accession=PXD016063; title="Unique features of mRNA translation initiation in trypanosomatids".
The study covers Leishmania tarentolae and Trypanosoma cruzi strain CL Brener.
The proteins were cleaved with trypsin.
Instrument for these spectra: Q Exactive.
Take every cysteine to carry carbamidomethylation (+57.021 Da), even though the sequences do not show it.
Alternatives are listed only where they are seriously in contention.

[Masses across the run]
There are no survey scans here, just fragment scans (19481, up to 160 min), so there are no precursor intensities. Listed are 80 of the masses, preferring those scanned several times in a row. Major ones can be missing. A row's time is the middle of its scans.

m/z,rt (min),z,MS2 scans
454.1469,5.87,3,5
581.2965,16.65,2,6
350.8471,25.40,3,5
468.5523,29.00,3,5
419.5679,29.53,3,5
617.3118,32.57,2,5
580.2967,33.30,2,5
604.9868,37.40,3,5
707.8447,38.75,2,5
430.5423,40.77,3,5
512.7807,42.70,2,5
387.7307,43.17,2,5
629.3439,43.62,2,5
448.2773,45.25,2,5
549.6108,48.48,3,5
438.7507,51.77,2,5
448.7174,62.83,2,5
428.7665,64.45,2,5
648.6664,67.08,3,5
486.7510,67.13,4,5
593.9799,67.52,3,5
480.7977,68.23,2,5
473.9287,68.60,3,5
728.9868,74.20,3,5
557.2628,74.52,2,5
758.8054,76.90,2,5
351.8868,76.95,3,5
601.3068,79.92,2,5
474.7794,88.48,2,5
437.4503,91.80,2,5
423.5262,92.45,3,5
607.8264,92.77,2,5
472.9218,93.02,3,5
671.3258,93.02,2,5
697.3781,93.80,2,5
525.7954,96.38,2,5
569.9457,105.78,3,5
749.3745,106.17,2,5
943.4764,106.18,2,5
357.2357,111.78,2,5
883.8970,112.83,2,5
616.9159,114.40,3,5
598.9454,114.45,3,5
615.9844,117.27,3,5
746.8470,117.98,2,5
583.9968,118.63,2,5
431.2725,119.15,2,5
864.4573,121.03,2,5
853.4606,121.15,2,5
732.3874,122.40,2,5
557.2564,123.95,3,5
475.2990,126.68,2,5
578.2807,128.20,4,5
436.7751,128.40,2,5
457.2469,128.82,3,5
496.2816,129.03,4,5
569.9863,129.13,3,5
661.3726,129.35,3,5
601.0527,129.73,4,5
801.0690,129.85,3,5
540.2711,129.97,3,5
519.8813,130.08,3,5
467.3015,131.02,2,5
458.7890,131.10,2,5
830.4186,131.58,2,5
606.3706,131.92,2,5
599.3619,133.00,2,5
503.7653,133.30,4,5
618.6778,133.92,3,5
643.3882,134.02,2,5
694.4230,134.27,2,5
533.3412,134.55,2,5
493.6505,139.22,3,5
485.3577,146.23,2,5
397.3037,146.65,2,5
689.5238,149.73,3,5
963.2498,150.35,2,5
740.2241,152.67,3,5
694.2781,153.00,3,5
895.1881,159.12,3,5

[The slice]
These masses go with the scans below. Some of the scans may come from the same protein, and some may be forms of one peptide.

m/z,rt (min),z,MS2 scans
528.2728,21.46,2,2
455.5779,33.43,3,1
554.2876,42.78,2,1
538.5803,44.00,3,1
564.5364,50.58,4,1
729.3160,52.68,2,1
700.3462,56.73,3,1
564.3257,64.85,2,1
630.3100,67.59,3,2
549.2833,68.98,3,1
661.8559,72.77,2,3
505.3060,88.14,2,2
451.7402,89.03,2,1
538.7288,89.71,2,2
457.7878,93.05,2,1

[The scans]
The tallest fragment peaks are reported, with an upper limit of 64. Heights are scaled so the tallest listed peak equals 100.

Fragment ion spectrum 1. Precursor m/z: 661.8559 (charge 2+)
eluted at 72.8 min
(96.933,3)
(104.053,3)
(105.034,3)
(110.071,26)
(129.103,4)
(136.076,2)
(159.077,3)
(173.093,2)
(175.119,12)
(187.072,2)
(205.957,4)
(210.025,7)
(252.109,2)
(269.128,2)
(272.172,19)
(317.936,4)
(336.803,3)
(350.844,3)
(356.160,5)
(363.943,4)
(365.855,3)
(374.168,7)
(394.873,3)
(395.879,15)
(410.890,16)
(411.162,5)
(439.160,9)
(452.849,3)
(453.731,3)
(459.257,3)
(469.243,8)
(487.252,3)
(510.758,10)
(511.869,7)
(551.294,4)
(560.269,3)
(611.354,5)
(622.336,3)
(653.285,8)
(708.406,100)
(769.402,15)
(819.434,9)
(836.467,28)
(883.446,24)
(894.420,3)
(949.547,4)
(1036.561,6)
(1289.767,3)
Putative IDs:
  ATNSLQPPIEPR - 99%
Fragment assignments: 175.119 = y1+, 272.172 = y2+, 611.354 = y5+, 708.406 = y6+, 836.467 = y7+, 949.547 = y8+, 173.093 = b2+, 374.168 = b4+, 487.252 = b5+, 819.434 = y7-NH3+, 269.128 = b3-H2O+, 356.160 = b4-H2O+, 469.243 = b5-H2O+, 459.257 = a5+
Likely co-fragmented peptide: DADHNFANYVR (2+), giving 187.072 = b2+, 439.160 = b4+, 551.294 = y4+, 622.336 = y5+, 769.402 = y6+, 883.446 = y7+

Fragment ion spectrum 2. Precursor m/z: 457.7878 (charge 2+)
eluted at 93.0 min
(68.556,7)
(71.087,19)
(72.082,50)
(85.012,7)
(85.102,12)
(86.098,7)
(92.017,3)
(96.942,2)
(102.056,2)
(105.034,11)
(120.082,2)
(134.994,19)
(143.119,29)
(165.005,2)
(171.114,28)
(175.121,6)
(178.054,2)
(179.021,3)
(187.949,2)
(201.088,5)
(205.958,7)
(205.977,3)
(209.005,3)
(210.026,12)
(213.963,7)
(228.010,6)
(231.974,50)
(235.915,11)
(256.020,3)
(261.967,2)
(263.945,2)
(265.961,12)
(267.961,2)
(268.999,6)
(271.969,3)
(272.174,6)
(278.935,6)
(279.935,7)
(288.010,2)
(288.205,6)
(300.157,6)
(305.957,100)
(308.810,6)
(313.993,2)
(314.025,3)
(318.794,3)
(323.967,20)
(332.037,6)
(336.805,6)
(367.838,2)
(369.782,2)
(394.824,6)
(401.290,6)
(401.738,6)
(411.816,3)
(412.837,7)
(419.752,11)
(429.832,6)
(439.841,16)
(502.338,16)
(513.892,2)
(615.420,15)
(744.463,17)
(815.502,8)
Putative IDs:
  VAELTLLR - 99%
Fragment assignments: 175.121 = y1+, 288.205 = y2+, 401.290 = y3+, 502.338 = y4+, 615.420 = y5+, 744.463 = y6+, 815.502 = y7+, 171.114 = b2+, 300.157 = b3+, 143.119 = a2+, 72.082 = imm. V, 86.098 = imm. L/I, 102.056 = imm. E

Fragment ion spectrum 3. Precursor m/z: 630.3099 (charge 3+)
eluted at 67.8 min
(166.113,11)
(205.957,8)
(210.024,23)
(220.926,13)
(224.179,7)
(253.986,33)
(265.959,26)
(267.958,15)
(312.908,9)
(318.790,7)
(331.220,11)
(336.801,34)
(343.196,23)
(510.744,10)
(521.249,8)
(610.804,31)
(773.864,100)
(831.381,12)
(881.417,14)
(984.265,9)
Putative IDs:
  KVDPNDLSPQFDSDRR - 90%
Fragment assignments: 331.220 = y2+, 166.113 = y2++, 510.744 = y8++, 610.804 = y10++, 773.864 = y13++, 831.381 = y14++, 343.196 = b3+

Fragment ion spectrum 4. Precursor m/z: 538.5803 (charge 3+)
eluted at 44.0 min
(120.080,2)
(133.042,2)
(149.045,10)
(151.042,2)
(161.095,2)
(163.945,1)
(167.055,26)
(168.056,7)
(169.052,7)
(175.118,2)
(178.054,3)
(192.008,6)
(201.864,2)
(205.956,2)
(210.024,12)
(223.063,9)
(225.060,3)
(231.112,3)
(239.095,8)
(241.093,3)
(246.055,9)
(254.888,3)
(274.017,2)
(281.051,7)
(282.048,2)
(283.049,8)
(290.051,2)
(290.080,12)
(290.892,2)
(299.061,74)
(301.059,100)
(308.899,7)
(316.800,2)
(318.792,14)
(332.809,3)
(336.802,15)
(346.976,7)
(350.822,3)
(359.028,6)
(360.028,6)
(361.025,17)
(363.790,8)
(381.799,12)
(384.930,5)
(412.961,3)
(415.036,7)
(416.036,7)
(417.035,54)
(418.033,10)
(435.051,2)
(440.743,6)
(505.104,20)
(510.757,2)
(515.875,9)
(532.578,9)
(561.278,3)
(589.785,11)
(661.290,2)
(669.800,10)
Putative IDs:
  QFCGTCGSGNTLRR - 90%
Fragment assignments: 175.118 = y1+, 510.757 = y9++, 561.278 = y10++, 589.785 = y11++, 669.800 = y12++, 661.290 = y12-NH3++, 532.578 = parent-H2O+++, 120.080 = imm. F, 133.042 = imm. C(cam)

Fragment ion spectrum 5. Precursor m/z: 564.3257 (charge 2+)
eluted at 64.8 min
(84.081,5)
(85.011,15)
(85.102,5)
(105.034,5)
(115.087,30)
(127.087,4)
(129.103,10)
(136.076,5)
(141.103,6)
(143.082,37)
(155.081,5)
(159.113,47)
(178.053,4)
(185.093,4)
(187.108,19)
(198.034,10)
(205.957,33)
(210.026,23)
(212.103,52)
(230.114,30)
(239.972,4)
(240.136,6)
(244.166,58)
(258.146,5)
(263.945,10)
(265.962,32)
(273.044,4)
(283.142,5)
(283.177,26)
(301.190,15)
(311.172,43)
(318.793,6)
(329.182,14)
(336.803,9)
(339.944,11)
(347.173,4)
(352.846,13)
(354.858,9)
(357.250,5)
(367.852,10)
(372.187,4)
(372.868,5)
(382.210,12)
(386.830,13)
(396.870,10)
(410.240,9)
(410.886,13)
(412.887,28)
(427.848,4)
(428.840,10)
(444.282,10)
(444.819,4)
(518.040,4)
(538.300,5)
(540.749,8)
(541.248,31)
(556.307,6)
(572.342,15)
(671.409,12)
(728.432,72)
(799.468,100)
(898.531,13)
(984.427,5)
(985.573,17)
Putative IDs:
  AASVAGVQSLPK - 99%
Fragment assignments: 244.166 = y2+, 357.250 = y3+, 444.282 = y4+, 572.342 = y5+, 671.409 = y6+, 728.432 = y7+, 799.468 = y8+, 898.531 = y9+, 985.573 = y10+, 143.082 = b2+, 230.114 = b3+, 329.182 = b4+, 556.307 = b7+, 129.103 = y1-H2O+, 212.103 = b3-H2O+, 311.172 = b4-H2O+, 382.210 = b5-H2O+, 538.300 = b7-H2O+, 115.087 = a2+, 301.190 = a4+, 159.113 = SV-CO internal, 187.108 = SV internal, 240.136 = ASV-H2O internal, 258.146 = ASV internal, 372.187 = GVQS internal, 84.081 = imm. K-NH3

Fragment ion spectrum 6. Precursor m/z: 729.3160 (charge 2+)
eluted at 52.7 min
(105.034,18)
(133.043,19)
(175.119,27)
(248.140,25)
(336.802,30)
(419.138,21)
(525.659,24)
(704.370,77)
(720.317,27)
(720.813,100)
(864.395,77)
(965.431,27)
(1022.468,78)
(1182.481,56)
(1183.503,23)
Putative IDs:
  QFCGTCGSGNTLR - 99%
Fragment assignments: 175.119 = y1+, 704.370 = y7+, 864.395 = y8+, 965.431 = y9+, 1022.468 = y10+, 1182.481 = y11+, 419.138 = b3-NH3+, 248.140 = a2+, 720.317 = parent-H2O++, 720.813 = parent-NH3++, 133.043 = imm. C(cam)

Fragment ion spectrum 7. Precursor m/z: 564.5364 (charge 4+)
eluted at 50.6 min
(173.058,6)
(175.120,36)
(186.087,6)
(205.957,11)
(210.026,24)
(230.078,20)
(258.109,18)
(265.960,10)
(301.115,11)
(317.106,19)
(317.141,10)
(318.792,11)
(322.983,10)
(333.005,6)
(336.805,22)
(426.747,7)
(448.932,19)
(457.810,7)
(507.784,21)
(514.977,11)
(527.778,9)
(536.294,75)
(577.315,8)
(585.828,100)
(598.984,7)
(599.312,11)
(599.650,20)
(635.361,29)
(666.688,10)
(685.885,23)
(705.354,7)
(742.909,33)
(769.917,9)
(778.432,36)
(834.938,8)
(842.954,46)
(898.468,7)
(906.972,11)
Putative IDs:
  AADGGAQEANTVVGSASGRPQRR - 99%
Fragment assignments: 175.120 = y1+, 507.784 = y9++, 536.294 = y10++, 585.828 = y11++, 635.361 = y12++, 685.885 = y13++, 742.909 = y14++, 778.432 = y15++, 842.954 = y16++, 906.972 = y17++, 666.688 = y20+++, 258.109 = b3+, 527.778 = y10-NH3++, 577.315 = y11-NH3++, 769.917 = y15-NH3++, 898.468 = y17-NH3++, 173.058 = DG internal, 186.087 = AN internal, 230.078 = DGG internal, 301.115 = ADGG internal

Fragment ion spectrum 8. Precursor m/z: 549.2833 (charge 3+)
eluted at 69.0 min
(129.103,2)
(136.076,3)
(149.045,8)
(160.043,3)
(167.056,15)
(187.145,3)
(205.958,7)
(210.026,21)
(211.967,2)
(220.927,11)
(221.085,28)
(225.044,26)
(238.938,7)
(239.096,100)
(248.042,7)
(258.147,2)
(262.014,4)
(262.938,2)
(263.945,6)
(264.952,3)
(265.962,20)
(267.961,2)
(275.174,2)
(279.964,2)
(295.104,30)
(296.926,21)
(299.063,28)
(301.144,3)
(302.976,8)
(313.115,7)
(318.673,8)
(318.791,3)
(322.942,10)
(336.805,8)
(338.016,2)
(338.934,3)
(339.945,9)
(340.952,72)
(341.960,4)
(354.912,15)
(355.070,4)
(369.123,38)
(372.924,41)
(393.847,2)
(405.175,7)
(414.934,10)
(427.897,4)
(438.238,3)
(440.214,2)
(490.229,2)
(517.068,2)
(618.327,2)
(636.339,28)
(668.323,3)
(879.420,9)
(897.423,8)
Putative IDs:
  TICHGVGTAIPTYQK - 90%
Fragment assignments: 275.174 = y2+, 438.238 = y3+, 636.339 = y5+, 318.673 = y5++, 668.323 = b6+, 897.423 = b9+, 129.103 = y1-H2O+, 258.147 = y2-NH3+, 618.327 = y5-H2O+, 879.420 = b9-H2O+, 440.214 = b9-H2O++, 187.145 = a2+, 136.076 = imm. Y

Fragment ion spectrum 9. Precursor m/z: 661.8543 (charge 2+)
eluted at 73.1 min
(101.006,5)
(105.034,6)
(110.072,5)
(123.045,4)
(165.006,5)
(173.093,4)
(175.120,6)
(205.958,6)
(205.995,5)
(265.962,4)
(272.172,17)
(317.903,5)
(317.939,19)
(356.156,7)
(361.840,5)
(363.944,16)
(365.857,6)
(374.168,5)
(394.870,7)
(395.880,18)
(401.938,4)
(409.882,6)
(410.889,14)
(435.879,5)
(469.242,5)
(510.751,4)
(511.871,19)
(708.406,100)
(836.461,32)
The same precursor as scan 1 and at about the same time. Shared peaks include that scan's b2+, b4+, y1+, y2+, y6+ and y7+.
Putative IDs:
  ATNSLQPPIEPR - 99%
Fragment assignments: 175.120 = y1+, 272.172 = y2+, 708.406 = y6+, 836.461 = y7+, 173.093 = b2+, 374.168 = b4+, 356.156 = b4-H2O+, 469.242 = b5-H2O+

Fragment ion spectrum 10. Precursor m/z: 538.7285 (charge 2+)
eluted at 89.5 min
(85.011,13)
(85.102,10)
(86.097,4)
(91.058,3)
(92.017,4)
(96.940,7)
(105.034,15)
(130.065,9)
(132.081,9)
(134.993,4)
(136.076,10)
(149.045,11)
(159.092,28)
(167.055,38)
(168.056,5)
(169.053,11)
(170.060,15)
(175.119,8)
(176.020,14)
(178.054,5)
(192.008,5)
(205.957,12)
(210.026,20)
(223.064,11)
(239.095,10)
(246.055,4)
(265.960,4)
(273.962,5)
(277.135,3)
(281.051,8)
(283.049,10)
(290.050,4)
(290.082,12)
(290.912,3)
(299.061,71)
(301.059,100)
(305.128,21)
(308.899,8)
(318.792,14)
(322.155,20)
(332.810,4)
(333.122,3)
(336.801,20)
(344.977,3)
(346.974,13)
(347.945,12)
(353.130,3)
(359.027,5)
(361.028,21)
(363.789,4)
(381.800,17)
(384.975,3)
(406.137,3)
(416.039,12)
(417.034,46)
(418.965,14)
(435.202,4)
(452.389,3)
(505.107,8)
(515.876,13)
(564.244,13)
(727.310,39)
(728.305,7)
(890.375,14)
Putative IDs:
  WYYEMER - 90%
Fragment assignments: 175.119 = y1+, 435.202 = y3+, 564.244 = y4+, 727.310 = y5+, 890.375 = y6+, 322.155 = a2+, 136.076 = imm. Y, 159.092 = imm. W

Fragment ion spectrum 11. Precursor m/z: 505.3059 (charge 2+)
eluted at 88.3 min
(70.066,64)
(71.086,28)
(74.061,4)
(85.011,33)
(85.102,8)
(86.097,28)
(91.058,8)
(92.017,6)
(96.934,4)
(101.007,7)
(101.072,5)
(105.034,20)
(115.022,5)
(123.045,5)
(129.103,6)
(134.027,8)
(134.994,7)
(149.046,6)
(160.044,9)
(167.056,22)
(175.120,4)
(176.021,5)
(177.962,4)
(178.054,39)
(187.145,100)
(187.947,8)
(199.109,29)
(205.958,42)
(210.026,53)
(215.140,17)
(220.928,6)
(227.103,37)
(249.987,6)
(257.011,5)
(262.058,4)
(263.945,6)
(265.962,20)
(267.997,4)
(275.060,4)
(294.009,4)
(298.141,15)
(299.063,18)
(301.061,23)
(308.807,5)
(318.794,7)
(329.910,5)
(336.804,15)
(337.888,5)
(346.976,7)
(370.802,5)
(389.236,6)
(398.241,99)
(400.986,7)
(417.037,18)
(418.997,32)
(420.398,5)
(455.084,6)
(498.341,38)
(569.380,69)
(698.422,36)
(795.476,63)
Putative IDs:
  TLPEAPLIR - 99%
Fragment assignments: 175.120 = y1+, 498.341 = y4+, 569.380 = y5+, 698.422 = y6+, 795.476 = y7+, 398.241 = y7++, 215.140 = b2+, 389.236 = y7-H2O++, 74.061 = a1+, 187.145 = a2+, 199.109 = PE-CO internal, 227.103 = PE internal, 298.141 = PEA internal, 70.066 = imm. P, 86.097 = imm. L/I

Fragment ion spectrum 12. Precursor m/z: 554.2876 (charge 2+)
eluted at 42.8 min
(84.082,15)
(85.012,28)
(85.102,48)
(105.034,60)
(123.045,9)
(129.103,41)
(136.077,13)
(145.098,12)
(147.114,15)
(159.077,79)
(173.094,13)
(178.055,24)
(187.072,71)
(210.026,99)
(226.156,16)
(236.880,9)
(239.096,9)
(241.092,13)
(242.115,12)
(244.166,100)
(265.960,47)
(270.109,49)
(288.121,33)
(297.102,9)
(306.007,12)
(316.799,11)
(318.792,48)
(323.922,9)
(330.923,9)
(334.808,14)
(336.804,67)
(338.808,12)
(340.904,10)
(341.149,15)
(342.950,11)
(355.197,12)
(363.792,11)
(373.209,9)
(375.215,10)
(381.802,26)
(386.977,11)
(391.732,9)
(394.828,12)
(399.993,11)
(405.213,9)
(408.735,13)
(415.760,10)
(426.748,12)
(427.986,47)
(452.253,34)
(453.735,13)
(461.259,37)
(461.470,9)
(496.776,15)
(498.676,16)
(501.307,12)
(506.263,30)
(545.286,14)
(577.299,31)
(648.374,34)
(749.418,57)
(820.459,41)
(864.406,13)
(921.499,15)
Putative IDs:
  DATATFKEPK - 99%
Fragment assignments: 147.114 = y1+, 244.166 = y2+, 373.209 = y3+, 501.307 = y4+, 648.374 = y5+, 749.418 = y6+, 375.215 = y6++, 820.459 = y7+, 921.499 = y8+, 461.259 = y8++, 496.776 = y9++, 187.072 = b2+, 288.121 = b3+, 864.406 = b8+, 129.103 = y1-H2O+, 226.156 = y2-H2O+, 355.197 = y3-H2O+, 452.253 = y8-H2O++, 270.109 = b3-H2O+, 341.149 = b4-H2O+, 159.077 = a2+, 545.286 = parent-H2O++, 145.098 = AT-CO internal, 173.094 = AT internal, 405.213 = FKE internal, 506.263 = TFKE internal, 84.082 = imm. K-NH3

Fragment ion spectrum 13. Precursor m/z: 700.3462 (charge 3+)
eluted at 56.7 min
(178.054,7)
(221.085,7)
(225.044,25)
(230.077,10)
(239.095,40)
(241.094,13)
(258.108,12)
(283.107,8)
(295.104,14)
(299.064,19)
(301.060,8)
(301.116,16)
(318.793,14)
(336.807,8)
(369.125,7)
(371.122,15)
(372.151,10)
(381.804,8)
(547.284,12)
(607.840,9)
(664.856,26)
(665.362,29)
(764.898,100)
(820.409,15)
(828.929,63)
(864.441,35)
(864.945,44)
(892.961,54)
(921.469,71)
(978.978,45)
Compared with scan 7, this peptide measures about 156.10 Da lighter. Shared peaks include scan 7's b3+. Shifted by that mass, divided by the ion's charge: that scan's y13++ to 607.840 (y12++ here), y14++ to 664.856 (y13++ here), y16++ to 764.898 (y15++ here), y17++ to 828.929 (y16++ here).
Putative IDs:
  AADGGAQEANTVVGSASGRPQR - 90%
Fragment assignments: 607.840 = y12++, 664.856 = y13++, 764.898 = y15++, 828.929 = y16++, 864.441 = y17++, 892.961 = y18++, 921.469 = y19++, 978.978 = y20++, 258.108 = b3+, 372.151 = b5+, 820.409 = y16-NH3++, 230.077 = DGG internal, 301.116 = ADGG internal, 665.362 = y13++ M+1, 864.945 = y17++ M+1

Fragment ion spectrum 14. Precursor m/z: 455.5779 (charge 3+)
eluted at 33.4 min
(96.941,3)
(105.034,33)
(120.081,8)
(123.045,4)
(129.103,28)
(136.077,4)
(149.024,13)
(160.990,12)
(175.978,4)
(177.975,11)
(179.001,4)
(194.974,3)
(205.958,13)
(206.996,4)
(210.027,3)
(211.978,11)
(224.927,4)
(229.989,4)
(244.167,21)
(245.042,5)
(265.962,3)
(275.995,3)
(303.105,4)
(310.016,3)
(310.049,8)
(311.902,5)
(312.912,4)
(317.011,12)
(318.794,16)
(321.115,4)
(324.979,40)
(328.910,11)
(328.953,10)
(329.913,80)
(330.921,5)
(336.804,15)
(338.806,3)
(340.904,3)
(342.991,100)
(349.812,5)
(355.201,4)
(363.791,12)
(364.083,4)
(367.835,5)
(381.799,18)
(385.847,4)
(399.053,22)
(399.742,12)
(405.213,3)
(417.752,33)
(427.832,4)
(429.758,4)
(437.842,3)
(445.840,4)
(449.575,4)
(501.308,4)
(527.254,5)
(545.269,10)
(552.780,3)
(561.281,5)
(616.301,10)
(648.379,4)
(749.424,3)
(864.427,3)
Relative to scan 12, the neutral mass is about 257.15 Da heavier. The peaks in common include scan 12's y2+, y4+, y5+ and y6+. Shifted by that mass: that scan's b3+ to 545.269 (b5+ here).
Putative IDs:
  TRDATATFKEPK - 90%
Fragment assignments: 244.167 = y2+, 501.308 = y4+, 648.379 = y5+, 749.424 = y6+, 545.269 = b5+, 616.301 = b6+, 864.427 = b8+, 561.281 = b10++, 129.103 = y1-H2O+, 355.201 = y3-H2O+, 527.254 = b5-H2O+, 552.780 = b10-NH3++, 449.575 = parent-H2O+++, 120.081 = imm. F

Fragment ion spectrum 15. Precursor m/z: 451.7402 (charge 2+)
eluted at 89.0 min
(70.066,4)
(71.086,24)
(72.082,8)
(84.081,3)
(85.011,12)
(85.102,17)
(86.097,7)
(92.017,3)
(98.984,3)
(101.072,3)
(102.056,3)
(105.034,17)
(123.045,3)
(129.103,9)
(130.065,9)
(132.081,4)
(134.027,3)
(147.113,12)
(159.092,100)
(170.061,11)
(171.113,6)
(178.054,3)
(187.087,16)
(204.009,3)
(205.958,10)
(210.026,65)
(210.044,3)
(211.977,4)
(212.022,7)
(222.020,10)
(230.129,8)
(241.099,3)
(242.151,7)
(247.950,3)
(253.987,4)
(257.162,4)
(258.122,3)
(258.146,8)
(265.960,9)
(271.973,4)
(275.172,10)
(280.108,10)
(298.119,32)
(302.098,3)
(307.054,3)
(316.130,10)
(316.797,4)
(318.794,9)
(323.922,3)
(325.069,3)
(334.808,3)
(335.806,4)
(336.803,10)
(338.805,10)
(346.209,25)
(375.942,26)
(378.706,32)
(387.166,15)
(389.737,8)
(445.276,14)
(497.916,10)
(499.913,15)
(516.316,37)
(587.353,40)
Putative IDs:
  [+42.0106]-SWAAVAQK - 99%
Fragment assignments: 147.113 = y1+, 275.172 = y2+, 346.209 = y3+, 445.276 = y4+, 516.316 = y5+, 587.353 = y6+, 316.130 = b2+, 387.166 = b3+, 129.103 = y1-H2O+, 257.162 = y2-H2O+, 258.146 = y2-NH3+, 378.706 = y7-NH3++, 298.119 = b2-H2O+, 102.056 = a1+, 171.113 = AV internal, 230.129 = WA-CO internal, 242.151 = AAV internal, 258.122 = WA internal, 72.082 = imm. V, 84.081 = imm. K-NH3, 101.072 = imm. Q, 159.092 = imm. W

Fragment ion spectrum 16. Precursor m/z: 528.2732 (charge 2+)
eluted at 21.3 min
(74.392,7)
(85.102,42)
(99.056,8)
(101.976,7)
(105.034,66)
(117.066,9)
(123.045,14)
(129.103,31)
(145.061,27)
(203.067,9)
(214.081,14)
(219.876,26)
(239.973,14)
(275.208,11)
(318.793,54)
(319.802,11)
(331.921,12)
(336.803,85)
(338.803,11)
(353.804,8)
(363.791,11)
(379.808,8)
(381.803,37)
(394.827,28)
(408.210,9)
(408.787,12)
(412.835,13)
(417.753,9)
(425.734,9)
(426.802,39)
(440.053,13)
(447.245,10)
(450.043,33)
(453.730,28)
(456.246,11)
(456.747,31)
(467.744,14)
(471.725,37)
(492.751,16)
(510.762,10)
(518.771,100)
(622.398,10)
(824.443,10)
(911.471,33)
Putative IDs: unidentified

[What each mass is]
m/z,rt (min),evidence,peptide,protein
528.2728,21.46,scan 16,no label,-
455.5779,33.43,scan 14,TRDATATFKEPK,RNA-binding protein NOB1 (A0A7J6Y5Y2)
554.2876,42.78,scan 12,DATATFKEPK,RNA-binding protein NOB1 (A0A7J6Y5Y2)
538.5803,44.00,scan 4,QFCGTCGSGNTLRR,RNA-binding protein NOB1 (A0A7J6Y5Y2)
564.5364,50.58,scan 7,AADGGAQEANTVVGSASGRPQRR,"Mitochondrial RNA binding protein 1, putative (Q4D0R4)"
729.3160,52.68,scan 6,QFCGTCGSGNTLR,RNA-binding protein NOB1 (A0A7J6Y5Y2)
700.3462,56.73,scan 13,AADGGAQEANTVVGSASGRPQR,"Mitochondrial RNA binding protein 1, putative (Q4D0R4)"
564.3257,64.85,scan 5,AASVAGVQSLPK,"Mitochondrial RNA binding protein 1, putative (Q4D0R4)"
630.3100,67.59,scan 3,KVDPNDLSPQFDSDRR,"Mitochondrial RNA binding protein 1, putative (Q4D0R4)"
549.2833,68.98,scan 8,TICHGVGTAIPTYQK,RNA-binding protein NOB1 (A0A7J6Y5Y2)
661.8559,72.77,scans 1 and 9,ATNSLQPPIEPR,RNA-binding protein NOB1 (A0A7J6Y5Y2)
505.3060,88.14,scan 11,TLPEAPLIR,Uncharacterized protein (Q4DEL7)
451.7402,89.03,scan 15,[+42.0106]-SWAAVAQK,RNA-binding protein NOB1 (A0A7J6Y5Y2)
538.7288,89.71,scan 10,WYYEMER,Uncharacterized protein (Q4DEL7)
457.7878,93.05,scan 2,VAELTLLR,Uncharacterized protein (Q4DEL7)

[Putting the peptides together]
- Scans 1, 4, 6, 8, 9, 12, 14 and 15: 7 peptides of RNA-binding protein NOB1 (ECC02_005173, A0A7J6Y5Y2, Trypanosoma cruzi). These scans cover residues 37-56, 82-96, 189-200 and 324-337 of its 455 residues.
- Scans 2, 10 and 11: 3 peptides of Uncharacterized protein (Tc00.1047053507941.80, Q4DEL7, Trypanosoma cruzi). These scans cover residues 44-50, 105-112 and 165-173 of its 192 residues.
- Scans 3, 5, 7 and 13: 4 peptides of Mitochondrial RNA binding protein 1, putative (Tc00.1047053509831.36, Q4D0R4, Trypanosoma cruzi). These scans cover residues 20-31, 68-83 and 176-198 of its 207 residues.